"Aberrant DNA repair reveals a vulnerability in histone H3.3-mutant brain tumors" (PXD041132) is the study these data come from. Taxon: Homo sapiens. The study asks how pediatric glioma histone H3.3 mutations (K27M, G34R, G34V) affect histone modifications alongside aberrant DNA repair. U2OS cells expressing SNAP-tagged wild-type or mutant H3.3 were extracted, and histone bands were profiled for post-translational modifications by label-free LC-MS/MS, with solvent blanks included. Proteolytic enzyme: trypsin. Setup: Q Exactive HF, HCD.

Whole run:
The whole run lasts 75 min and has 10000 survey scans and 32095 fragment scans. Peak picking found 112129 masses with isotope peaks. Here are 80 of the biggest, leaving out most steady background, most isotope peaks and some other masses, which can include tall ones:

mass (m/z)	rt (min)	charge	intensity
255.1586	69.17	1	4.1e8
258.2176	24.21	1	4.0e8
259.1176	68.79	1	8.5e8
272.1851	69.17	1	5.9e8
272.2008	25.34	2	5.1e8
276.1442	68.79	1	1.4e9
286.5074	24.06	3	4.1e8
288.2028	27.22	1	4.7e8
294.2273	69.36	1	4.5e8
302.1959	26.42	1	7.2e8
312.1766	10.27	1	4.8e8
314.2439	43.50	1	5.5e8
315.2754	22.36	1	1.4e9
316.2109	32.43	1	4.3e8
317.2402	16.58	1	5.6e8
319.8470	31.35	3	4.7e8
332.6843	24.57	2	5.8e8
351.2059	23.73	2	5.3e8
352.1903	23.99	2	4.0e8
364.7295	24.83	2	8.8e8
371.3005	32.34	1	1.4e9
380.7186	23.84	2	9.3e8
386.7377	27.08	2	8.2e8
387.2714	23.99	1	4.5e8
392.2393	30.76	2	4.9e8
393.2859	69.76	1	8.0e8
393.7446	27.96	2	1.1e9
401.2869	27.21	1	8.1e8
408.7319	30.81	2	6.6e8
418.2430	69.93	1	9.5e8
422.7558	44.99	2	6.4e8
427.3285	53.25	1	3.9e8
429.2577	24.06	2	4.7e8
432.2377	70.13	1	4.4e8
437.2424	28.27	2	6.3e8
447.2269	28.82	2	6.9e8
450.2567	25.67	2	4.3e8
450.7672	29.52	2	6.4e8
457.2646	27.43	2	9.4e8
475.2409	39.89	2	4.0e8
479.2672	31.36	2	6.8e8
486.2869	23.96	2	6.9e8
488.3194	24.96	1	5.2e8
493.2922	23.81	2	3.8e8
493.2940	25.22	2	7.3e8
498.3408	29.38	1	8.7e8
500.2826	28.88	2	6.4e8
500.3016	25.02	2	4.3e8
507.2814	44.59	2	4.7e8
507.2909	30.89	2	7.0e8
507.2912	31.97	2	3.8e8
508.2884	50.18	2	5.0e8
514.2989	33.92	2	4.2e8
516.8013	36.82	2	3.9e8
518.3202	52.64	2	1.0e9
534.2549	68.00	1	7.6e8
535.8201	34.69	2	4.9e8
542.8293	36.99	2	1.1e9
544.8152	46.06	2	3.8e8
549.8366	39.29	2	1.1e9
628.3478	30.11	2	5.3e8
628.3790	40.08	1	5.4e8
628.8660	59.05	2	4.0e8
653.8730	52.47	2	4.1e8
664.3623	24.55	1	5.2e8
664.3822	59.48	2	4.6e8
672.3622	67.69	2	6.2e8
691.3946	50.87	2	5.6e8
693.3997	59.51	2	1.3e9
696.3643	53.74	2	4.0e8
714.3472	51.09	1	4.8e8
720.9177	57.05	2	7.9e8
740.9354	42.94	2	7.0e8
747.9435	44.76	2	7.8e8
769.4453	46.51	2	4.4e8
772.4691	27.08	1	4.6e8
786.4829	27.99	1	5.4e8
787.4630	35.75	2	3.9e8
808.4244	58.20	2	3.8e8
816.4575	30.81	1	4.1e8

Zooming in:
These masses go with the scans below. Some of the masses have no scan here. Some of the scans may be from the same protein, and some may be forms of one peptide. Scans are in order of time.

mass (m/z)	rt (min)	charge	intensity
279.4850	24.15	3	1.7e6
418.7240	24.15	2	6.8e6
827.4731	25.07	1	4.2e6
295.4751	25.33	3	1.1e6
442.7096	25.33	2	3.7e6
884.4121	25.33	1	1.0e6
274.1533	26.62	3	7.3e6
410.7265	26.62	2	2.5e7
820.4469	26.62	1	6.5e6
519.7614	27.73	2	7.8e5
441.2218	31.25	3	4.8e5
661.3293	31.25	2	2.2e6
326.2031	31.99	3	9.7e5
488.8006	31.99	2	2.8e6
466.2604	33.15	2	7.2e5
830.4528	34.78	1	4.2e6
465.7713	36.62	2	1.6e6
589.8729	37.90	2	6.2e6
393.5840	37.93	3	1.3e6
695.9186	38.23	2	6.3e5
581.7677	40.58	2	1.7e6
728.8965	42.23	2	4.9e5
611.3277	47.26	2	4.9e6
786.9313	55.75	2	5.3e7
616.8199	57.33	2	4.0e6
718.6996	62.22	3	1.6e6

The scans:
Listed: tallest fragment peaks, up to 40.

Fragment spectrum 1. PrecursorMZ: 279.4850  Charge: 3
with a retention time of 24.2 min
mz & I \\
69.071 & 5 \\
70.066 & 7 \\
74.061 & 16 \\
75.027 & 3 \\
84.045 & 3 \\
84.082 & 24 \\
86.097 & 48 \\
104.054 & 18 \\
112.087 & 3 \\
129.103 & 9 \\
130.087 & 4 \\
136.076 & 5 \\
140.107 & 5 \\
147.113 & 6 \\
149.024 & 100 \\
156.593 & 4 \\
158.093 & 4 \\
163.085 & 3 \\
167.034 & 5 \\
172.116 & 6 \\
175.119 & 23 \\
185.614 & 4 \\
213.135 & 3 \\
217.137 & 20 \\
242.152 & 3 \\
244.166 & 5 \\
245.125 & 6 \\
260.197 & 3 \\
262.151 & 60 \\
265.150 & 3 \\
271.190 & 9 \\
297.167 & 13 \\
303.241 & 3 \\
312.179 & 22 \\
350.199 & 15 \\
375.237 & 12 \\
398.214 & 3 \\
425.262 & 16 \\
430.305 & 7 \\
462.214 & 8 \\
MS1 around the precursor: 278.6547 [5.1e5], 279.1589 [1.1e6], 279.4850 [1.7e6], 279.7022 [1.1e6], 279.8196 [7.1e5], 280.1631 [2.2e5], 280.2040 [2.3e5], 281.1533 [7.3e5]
Top hit: M[Oxidation]RGTISR, 0.95
Annotation:
- 175.12: y(1)
- 262.15: y(2)
- 375.24: y(3)
- 462.21: b(4)
- 158.09: y(1)-17
- 245.13: y(2)-17
- 297.17: b(3)-64
- 398.21: b(4)-64
- 74.06: immonium T
- 86.10: immonium L/I
- 104.05: immonium M
- 112.09: immonium R-17

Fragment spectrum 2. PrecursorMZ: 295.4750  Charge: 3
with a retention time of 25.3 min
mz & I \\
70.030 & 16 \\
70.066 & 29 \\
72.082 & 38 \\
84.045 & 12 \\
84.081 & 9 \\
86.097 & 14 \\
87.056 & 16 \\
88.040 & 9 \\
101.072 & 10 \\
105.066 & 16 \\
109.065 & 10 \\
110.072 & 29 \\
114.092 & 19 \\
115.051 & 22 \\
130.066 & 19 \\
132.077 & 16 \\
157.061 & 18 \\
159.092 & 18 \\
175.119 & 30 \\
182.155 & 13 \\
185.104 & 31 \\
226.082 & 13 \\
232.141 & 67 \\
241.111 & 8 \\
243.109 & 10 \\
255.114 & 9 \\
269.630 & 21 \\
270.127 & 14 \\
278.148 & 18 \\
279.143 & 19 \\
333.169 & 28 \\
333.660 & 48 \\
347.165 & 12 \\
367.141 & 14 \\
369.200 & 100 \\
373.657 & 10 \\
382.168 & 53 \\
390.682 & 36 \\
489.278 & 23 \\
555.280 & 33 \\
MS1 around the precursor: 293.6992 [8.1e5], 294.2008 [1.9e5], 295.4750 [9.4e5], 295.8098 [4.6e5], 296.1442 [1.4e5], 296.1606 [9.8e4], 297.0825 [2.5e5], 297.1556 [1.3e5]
Top hit: SNQWHGR, 0.95
Annotation:
- 175.12: y(1)
- 232.14: y(2)
- 369.20: y(3)
- 185.10: y(3)^2
- 555.28: y(4)
- 269.63: y(4)-17^2
- 333.66: y(5)-17^2
- 390.68: y(6)-17^2
- 243.11: int. NQ
- 84.05: immonium Q-17
- 87.06: immonium N
- 101.07: immonium Q
- 110.07: immonium H
- 159.09: immonium W

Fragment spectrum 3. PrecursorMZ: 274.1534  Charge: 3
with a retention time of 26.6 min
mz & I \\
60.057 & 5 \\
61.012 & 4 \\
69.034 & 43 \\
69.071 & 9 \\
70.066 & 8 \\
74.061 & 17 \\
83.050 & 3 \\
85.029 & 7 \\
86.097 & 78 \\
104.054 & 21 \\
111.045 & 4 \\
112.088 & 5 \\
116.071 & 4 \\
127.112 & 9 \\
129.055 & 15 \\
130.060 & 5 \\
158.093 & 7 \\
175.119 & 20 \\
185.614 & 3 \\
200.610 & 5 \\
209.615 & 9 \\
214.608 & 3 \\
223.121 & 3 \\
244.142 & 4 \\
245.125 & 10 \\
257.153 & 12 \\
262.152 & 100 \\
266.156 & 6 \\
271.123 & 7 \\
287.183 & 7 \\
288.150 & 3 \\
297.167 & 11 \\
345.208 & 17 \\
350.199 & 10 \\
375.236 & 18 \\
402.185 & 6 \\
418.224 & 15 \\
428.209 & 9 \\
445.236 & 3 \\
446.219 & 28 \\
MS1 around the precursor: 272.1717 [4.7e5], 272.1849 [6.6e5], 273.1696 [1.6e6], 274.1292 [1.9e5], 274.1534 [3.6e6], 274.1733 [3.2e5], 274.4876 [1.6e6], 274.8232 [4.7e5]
Relative to scan 1, the neutral mass is about 15.99 Da lighter. The peaks in common include that scan's y(1), y(2) and y(3). Moved by the same mass: scan 1's b(4) to 446.22.
Top hit: MRGTISR, 0.99
Annotation:
- 175.12: y(1)
- 262.15: y(2)
- 375.24: y(3)
- 345.21: y(6)^2
- 288.15: b(2)
- 446.22: b(4)
- 158.09: y(1)-17
- 244.14: y(2)-18
- 245.13: y(2)-17
- 271.12: b(2)-17
- 428.21: b(4)-18
- 214.61: b(4)-18^2
- 418.22: a(4)
- 74.06: immonium T
- 86.10: immonium L/I
- 104.05: immonium M
- 112.09: immonium R-17

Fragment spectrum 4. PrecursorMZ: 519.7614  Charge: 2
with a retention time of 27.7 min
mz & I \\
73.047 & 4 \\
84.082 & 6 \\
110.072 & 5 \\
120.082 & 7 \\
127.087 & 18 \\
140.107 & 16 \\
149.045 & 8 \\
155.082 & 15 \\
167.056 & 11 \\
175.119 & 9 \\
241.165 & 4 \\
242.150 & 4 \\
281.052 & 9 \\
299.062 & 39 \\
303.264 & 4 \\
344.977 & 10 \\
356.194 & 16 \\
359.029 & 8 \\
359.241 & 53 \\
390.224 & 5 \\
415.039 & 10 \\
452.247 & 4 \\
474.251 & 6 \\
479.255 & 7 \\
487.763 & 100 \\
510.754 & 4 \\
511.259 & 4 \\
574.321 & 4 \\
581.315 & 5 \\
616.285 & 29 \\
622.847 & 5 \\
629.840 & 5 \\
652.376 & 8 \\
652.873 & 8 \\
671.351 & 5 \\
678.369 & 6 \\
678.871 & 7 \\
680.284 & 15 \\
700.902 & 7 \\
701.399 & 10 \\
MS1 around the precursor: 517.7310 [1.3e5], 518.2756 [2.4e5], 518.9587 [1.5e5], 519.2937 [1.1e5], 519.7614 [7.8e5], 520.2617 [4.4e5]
Top hit: none found

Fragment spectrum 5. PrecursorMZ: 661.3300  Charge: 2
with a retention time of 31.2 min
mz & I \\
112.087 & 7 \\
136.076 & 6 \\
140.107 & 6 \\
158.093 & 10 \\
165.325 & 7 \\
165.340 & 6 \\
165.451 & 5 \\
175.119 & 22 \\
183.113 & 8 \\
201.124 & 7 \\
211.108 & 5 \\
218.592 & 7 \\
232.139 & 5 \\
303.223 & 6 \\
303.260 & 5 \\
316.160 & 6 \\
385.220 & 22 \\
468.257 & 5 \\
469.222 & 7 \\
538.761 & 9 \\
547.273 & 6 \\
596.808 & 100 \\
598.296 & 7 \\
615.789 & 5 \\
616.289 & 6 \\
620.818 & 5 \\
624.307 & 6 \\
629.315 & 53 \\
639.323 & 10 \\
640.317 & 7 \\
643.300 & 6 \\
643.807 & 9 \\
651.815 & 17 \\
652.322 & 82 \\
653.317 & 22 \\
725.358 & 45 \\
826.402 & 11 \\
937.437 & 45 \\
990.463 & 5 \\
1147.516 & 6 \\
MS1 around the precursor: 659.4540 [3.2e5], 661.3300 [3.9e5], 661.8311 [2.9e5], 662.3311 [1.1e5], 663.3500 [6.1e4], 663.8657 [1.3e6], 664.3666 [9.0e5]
Top hit: EVRPDTQYTGR, 0.99
Annotation:
- 175.12: y(1)
- 232.14: y(2)
- 624.31: y(5)
- 725.36: y(6)
- 937.44: y(8)
- 469.22: y(8)^2
- 547.27: y(9)^2
- 596.81: y(10)^2
- 385.22: b(3)
- 826.40: b(7)
- 158.09: y(1)-17
- 316.16: y(3)-17
- 538.76: y(9)-17^2
- 211.11: b(2)-18
- 201.12: a(2)
- 652.32: precursor-18^2
- 468.26: int. VRPD
- 112.09: immonium R-17
- 136.08: immonium Y

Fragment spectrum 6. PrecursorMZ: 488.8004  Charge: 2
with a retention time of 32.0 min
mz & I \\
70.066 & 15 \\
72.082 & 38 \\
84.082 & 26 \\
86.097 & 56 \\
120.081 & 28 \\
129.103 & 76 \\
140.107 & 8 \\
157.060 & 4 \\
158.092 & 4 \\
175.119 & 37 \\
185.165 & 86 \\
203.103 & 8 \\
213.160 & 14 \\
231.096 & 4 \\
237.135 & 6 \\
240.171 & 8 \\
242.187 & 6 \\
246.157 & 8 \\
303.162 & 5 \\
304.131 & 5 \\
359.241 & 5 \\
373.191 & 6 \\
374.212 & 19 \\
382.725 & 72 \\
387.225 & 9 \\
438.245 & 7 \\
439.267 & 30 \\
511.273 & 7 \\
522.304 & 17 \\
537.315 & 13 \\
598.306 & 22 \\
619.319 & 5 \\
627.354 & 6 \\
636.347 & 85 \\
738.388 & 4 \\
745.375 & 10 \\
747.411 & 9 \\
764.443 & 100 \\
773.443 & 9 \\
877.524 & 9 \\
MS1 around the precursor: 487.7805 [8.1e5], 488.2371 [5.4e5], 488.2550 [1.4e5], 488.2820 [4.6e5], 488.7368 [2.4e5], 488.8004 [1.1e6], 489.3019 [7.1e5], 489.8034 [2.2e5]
Top hit: VIKNYK[Propionyl]R, 0.90
Annotation:
- 175.12: y(1)
- 359.24: y(2)
- 522.30: y(3)
- 636.35: y(4)
- 764.44: y(5)
- 382.73: y(5)^2
- 877.52: y(6)
- 439.27: y(6)^2
- 213.16: b(2)
- 158.09: y(1)-17
- 619.32: y(4)-17
- 747.41: y(5)-17
- 374.21: y(5)-17^2
- 185.17: a(2)
- 242.19: int. IK
- 72.08: immonium V
- 84.08: immonium K-17
- 86.10: immonium L/I

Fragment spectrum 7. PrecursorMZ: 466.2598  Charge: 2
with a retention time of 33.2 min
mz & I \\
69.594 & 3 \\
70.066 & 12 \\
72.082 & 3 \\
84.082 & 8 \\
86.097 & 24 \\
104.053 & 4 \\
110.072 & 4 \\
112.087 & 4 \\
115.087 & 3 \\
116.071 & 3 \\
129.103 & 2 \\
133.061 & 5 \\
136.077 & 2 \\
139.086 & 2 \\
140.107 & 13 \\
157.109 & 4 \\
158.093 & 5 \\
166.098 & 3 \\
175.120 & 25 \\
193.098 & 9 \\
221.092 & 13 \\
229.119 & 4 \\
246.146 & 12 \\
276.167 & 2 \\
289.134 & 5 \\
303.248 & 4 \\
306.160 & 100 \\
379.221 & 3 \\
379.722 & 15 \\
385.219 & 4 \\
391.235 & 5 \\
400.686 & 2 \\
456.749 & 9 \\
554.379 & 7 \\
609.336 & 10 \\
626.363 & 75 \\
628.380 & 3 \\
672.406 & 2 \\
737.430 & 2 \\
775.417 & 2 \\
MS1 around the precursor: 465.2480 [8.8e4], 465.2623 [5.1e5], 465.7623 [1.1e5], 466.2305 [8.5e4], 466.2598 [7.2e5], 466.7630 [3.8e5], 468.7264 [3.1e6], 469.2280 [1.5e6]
Top hit: RK[Propionyl]AVDMR, 0.90
Annotation:
- 175.12: y(1)
- 306.16: y(2)
- 775.42: y(6)
- 626.36: b(5)
- 157.11: y(1)-18
- 158.09: y(1)-17
- 289.13: y(2)-17
- 609.34: b(5)-17
- 72.08: immonium V
- 104.05: immonium M
- 112.09: immonium R-17

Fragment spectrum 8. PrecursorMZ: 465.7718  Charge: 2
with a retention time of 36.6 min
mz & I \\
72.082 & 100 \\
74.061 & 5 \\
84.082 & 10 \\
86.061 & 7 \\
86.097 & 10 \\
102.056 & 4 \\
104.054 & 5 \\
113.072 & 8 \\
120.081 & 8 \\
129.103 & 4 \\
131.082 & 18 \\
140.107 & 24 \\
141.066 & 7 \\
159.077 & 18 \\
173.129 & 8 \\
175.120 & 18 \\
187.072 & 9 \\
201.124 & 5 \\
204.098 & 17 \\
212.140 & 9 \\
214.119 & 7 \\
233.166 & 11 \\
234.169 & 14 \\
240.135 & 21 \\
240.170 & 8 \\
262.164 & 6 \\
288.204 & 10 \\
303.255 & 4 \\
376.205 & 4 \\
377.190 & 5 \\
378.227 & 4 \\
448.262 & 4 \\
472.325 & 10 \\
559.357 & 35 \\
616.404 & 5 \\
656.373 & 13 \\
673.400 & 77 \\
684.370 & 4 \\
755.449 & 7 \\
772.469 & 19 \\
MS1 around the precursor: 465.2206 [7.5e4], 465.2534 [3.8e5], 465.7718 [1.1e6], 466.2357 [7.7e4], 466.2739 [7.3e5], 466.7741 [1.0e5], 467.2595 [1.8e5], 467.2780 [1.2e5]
Top hit: GTVNSK[Propionyl]LR, 0.90
Annotation:
- 175.12: y(1)
- 288.20: y(2)
- 472.33: y(3)
- 559.36: y(4)
- 673.40: y(5)
- 772.47: y(6)
- 159.08: b(2)
- 656.37: y(5)-17
- 755.45: y(6)-17
- 378.23: y(6)-17^2
- 141.07: b(2)-18
- 240.14: b(3)-18
- 131.08: a(2)
- 173.13: int. TV-28
- 201.12: int. TV
- 214.12: int. VN
- 72.08: immonium V
- 74.06: immonium T
- 86.10: immonium L/I

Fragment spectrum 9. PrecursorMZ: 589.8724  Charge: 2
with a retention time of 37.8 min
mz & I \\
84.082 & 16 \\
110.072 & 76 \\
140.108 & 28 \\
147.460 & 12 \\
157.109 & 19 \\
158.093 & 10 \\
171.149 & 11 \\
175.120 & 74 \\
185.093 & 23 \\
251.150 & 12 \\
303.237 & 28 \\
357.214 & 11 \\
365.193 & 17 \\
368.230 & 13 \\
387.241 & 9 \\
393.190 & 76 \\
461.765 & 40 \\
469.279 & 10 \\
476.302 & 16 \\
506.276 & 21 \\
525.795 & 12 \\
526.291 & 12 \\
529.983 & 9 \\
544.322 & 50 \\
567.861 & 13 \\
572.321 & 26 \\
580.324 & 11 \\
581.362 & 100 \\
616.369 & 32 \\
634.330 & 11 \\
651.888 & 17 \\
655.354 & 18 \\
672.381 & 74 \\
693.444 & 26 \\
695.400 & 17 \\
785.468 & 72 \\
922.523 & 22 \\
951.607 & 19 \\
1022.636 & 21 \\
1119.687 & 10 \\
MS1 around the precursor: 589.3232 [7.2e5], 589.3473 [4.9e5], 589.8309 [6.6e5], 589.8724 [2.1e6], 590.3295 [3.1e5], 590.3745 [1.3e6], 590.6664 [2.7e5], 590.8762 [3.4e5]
Top hit: RAPK[Propionyl]K[Propionyl]PLTR, 0.85
Annotation:
- 175.12: y(1)
- 951.61: y(7)
- 476.30: y(7)^2
- 1022.64: y(8)
- 693.44: b(5)
- 157.11: y(1)-18
- 158.09: y(1)-17
- 469.28: y(4)-17
- 387.24: b(6)-17^2
- 581.36: precursor-17^2

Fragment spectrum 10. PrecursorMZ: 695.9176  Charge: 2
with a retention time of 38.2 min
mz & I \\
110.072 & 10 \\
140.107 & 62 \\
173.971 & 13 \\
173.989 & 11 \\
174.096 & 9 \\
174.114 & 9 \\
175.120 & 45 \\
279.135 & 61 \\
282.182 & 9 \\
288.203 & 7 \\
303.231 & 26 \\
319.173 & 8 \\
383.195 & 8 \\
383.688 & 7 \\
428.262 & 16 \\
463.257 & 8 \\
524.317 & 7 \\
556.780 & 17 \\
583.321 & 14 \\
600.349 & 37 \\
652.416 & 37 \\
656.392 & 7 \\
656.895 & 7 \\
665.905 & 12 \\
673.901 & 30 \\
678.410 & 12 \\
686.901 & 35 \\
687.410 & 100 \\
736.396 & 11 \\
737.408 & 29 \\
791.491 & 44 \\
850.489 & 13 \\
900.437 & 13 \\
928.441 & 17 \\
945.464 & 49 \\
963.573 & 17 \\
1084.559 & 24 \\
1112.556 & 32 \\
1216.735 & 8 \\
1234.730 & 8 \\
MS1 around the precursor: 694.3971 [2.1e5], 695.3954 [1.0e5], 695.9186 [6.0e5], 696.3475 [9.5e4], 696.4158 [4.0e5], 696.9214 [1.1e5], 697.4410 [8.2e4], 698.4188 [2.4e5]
Top hit: ITGRLIHPK[Propionyl]SGR, 0.90
Annotation:
- 175.12: y(1)
- 319.17: y(3)
- 600.35: y(5)
- 737.41: y(6)
- 850.49: y(7)
- 963.57: y(8)
- 428.26: b(4)
- 791.49: b(7)
- 583.32: y(5)-17
- 524.32: b(5)-17
- 687.41: precursor-17^2
- 282.18: int. PK[Propionyl]
- 110.07: immonium H

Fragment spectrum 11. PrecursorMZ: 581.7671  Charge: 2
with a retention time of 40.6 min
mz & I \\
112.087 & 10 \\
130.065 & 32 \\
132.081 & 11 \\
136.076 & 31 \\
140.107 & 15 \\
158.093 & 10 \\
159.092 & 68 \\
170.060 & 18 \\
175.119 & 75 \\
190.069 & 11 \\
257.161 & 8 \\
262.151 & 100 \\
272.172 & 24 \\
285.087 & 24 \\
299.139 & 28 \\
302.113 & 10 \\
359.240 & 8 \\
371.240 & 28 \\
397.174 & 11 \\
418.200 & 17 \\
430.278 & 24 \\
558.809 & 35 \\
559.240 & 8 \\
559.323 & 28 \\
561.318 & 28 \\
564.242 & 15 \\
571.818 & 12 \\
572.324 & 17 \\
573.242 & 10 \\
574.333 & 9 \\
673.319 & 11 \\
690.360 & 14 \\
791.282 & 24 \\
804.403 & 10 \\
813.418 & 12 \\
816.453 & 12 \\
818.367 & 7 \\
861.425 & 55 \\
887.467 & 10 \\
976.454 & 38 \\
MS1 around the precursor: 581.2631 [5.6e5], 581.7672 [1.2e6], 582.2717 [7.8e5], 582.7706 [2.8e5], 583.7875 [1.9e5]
Top hit: WDGNEMAK[Propionyl]R, 0.90
Annotation:
- 175.12: y(1)
- 359.24: y(2)
- 430.28: y(3)
- 561.32: y(4)
- 690.36: y(5)
- 804.40: y(6)
- 861.43: y(7)
- 976.45: y(8)
- 302.11: b(2)
- 158.09: y(1)-17
- 112.09: immonium R-17
- 159.09: immonium W

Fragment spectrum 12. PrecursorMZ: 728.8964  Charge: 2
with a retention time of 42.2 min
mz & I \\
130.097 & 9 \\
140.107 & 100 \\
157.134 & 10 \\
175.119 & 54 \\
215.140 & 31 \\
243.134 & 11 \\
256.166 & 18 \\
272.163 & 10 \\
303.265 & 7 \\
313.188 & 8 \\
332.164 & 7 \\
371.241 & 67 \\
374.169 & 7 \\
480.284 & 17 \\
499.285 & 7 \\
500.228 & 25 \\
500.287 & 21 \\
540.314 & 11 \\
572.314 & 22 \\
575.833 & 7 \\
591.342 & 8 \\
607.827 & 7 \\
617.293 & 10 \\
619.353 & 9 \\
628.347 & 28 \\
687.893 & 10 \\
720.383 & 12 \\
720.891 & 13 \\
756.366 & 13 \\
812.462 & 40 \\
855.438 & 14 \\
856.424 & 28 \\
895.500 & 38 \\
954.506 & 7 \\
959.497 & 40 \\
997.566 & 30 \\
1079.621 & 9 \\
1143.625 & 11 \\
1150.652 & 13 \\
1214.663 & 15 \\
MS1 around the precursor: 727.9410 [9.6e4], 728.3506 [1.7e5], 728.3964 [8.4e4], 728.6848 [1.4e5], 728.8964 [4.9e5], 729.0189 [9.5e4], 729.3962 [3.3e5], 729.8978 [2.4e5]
Top hit: ELAK[Propionyl]M[Oxidation]K[Propionyl]QEPVR, 0.90
Annotation:
- 175.12: y(1)
- 371.24: y(3)
- 500.29: y(4)
- 628.35: y(5)
- 812.46: y(6)
- 959.50: y(7)
- 1143.63: y(8)
- 572.31: y(8)^2
- 1214.66: y(9)
- 607.83: y(9)^2
- 243.13: b(2)
- 895.50: y(7)-64
- 1079.62: y(8)-64
- 540.31: y(8)-64^2
- 1150.65: y(9)-64
- 575.83: y(9)-64^2
- 480.28: b(4)-18
- 215.14: a(2)
- 720.38: precursor-17^2
- 256.17: int. AK[Propionyl]
- 313.19: int. K[Propionyl]Q
- 332.16: int. K[Propionyl]M[Oxidation]
- 720.89: precursor-17^2+i

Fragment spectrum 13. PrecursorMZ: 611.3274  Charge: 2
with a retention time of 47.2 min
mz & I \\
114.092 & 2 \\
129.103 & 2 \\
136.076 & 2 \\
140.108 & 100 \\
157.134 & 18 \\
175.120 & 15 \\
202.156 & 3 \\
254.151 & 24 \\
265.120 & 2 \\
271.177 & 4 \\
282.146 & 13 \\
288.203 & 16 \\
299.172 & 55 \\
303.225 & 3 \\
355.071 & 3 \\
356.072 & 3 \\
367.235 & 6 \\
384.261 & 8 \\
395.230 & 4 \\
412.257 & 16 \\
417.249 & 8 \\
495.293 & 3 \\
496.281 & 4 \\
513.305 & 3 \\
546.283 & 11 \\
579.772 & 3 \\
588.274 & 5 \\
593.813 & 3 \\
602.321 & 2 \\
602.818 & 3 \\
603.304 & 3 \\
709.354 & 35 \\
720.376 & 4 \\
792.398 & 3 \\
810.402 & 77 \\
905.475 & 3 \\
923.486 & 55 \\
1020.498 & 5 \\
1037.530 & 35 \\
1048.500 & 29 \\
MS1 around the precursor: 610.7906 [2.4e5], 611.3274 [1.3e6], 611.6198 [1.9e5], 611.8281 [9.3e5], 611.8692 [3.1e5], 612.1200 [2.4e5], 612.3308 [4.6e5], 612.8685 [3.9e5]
Top hit: K[Propionyl]NITYEELR, 0.90
Annotation:
- 175.12: y(1)
- 288.20: y(2)
- 417.25: y(3)
- 709.35: y(5)
- 810.40: y(6)
- 923.49: y(7)
- 1037.53: y(8)
- 299.17: b(2)
- 412.26: b(3)
- 513.31: b(4)
- 792.40: y(6)-18
- 905.48: y(7)-18
- 1020.50: y(8)-17
- 282.15: b(2)-17
- 395.23: b(3)-17
- 495.29: b(4)-18
- 496.28: b(4)-17
- 157.13: a(1)
- 271.18: a(2)
- 384.26: a(3)
- 602.32: precursor-18^2
- 602.82: precursor-17^2
- 265.12: int. TY
- 136.08: immonium Y

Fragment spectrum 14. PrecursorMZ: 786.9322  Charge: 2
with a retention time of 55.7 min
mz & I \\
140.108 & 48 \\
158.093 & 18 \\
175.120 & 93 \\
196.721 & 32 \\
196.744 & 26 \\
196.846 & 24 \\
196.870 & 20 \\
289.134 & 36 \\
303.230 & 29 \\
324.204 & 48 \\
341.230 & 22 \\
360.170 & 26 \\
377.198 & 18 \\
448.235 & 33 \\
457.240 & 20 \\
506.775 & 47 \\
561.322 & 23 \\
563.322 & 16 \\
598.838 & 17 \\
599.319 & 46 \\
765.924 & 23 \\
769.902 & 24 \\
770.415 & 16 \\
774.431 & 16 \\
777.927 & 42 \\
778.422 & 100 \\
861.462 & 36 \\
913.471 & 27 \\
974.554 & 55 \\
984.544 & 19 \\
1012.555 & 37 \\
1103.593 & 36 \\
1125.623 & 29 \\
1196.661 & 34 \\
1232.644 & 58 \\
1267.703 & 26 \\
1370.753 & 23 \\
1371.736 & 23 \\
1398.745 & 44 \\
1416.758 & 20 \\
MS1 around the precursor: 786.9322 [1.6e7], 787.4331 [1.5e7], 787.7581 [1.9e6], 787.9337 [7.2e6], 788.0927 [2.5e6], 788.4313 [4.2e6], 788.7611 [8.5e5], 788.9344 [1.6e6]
Top hit: K[Propionyl]REELSNVLAAMR, 0.60; [Propionyl]-KREELSNVLAAMR, 0.30
The peaks do not settle the modification site.
Annotation for the first candidate:
- 175.12: y(1)
- 377.20: y(3)
- 448.24: y(4)
- 561.32: y(5)
- 774.43: y(7)
- 861.46: y(8)
- 974.55: y(9)
- 1103.59: y(10)
- 1232.64: y(11)
- 341.23: b(2)
- 599.32: b(4)
- 913.47: b(7)
- 457.24: b(7)^2
- 1012.56: b(8)
- 506.78: b(8)^2
- 1125.62: b(9)
- 563.32: b(9)^2
- 1196.66: b(10)
- 598.84: b(10)^2
- 1267.70: b(11)
- 1398.75: b(12)
- 158.09: y(1)-17
- 289.13: y(2)-17
- 360.17: y(3)-17
- 324.20: b(2)-17
- 984.54: a(8)
- 1370.75: a(12)
- 777.93: precursor-18^2
- 778.42: precursor-17^2

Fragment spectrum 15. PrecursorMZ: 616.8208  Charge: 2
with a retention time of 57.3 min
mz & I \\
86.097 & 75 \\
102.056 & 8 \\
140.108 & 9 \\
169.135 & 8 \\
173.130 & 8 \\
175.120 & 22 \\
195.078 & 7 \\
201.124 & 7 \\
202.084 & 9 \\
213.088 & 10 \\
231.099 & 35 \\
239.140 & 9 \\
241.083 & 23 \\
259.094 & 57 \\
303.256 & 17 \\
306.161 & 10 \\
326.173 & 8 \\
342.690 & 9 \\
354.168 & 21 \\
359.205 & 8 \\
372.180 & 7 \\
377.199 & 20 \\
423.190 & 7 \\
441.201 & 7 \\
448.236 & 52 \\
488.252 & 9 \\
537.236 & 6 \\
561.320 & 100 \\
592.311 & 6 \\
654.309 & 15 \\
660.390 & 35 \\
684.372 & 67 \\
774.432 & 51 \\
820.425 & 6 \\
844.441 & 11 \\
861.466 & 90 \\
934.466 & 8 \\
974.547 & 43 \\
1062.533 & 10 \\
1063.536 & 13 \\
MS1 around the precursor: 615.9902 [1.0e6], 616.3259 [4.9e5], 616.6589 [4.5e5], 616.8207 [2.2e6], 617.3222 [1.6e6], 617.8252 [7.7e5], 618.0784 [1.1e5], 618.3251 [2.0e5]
Top hit: EELSNVLAAMR, 0.99
Annotation:
- 175.12: y(1)
- 306.16: y(2)
- 377.20: y(3)
- 448.24: y(4)
- 561.32: y(5)
- 660.39: y(6)
- 774.43: y(7)
- 861.47: y(8)
- 974.55: y(9)
- 259.09: b(2)
- 372.18: b(3)
- 844.44: y(8)-17
- 241.08: b(2)-18
- 354.17: b(3)-18
- 441.20: b(4)-18
- 654.31: b(6)-18
- 102.06: a(1)
- 231.10: a(2)
- 173.13: int. LS-28
- 201.12: int. LS
- 202.08: int. SN
- 86.10: immonium L/I

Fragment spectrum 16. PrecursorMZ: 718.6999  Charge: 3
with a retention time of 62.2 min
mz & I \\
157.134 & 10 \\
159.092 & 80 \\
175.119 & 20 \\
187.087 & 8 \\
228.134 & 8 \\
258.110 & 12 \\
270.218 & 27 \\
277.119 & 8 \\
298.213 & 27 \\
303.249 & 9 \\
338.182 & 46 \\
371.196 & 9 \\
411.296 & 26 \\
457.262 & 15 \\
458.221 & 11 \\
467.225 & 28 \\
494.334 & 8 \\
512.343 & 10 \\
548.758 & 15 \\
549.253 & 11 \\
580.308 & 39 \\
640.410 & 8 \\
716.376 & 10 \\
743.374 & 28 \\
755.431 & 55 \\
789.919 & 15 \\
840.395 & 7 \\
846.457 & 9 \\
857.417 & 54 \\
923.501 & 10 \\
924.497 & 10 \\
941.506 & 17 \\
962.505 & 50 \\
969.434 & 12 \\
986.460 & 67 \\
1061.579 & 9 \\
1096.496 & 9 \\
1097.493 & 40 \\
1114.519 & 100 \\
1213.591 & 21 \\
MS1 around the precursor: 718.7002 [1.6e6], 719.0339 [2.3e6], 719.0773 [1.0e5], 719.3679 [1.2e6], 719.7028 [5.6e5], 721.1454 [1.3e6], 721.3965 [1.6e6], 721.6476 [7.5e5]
Top hit: K[Propionyl]LLTQDWVQENYLEYR, 0.50; [Propionyl]-KLLTQDWVQENYLEYR, 0.40
The peaks do not settle the modification site.
Annotation for the first candidate:
- 175.12: y(1)
- 338.18: y(2)
- 467.23: y(3)
- 580.31: y(4)
- 743.37: y(5)
- 857.42: y(6)
- 986.46: y(7)
- 1114.52: y(8)
- 1213.59: y(9)
- 298.21: b(2)
- 411.30: b(3)
- 512.34: b(4)
- 640.41: b(5)
- 755.43: b(6)
- 941.51: b(7)
- 840.40: y(6)-17
- 969.43: y(7)-17
- 1096.50: y(8)-18
- 1097.49: y(8)-17
- 548.76: y(8)-18^2
- 549.25: y(8)-17^2
- 494.33: b(4)-18
- 923.50: b(7)-18
- 157.13: a(1)
- 270.22: a(2)
- 228.13: int. VQ
- 258.11: int. QE
- 159.09: immonium W
- 924.50: b(7)-18+i

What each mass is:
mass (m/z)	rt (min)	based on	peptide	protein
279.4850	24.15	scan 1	M[Oxidation]RGTISR	RPSA (or a close relative)
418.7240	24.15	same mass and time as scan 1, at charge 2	M[Oxidation]RGTISR	RPSA (or a close relative)
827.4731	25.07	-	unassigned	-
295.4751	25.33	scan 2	SNQWHGR	RAMAC (or a close relative)
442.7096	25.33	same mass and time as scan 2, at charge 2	SNQWHGR	RAMAC (or a close relative)
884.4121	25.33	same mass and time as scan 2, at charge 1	SNQWHGR	RAMAC (or a close relative)
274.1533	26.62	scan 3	MRGTISR	RPSA (or a close relative)
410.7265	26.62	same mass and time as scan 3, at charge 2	MRGTISR	RPSA (or a close relative)
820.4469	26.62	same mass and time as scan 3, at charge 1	MRGTISR	RPSA (or a close relative)
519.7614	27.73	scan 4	unassigned	-
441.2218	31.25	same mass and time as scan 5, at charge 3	EVRPDTQYTGR	BUD23
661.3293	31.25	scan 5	EVRPDTQYTGR	BUD23
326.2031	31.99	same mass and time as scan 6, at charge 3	VIKNYK[Propionyl]R	MAGEA4 (or a close relative)
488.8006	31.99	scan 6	VIKNYK[Propionyl]R	MAGEA4 (or a close relative)
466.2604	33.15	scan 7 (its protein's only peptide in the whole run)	RK[Propionyl]AVDMR	TSC22D4 (rests on one peptide)
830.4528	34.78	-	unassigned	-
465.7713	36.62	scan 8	GTVNSK[Propionyl]LR	DNAJC7
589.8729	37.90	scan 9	RAPK[Propionyl]K[Propionyl]PLTR	TMPO
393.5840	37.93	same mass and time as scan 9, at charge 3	RAPK[Propionyl]K[Propionyl]PLTR	TMPO
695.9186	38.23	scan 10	ITGRLIHPK[Propionyl]SGR	AK2
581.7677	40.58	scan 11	WDGNEMAK[Propionyl]R	BABAM2
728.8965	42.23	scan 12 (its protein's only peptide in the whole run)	ELAK[Propionyl]M[Oxidation]K[Propionyl]QEPVR	RHOC (rests on one peptide)
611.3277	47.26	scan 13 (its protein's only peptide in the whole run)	K[Propionyl]NITYEELR	OCIAD1 (rests on one peptide)
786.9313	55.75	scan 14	K[Propionyl]REELSNVLAAMR (site uncertain)	RPL36
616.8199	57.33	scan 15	EELSNVLAAMR	RPL36
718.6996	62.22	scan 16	K[Propionyl]LLTQDWVQENYLEYR (site uncertain)	MAGEA4 (or a close relative)

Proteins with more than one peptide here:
- Scans 6 and 16: 2 peptides of Melanoma-associated antigen 4 (MAGEA4, P43358). These scans cover residues 140-146 and 245-260 of its 317 residues. Each could also come from a close relative.
- Scans 14 and 15: 2 peptides of Large ribosomal subunit protein eL36 (RPL36, Q9Y3U8). These scans cover residues 86-98 of its 105 residues.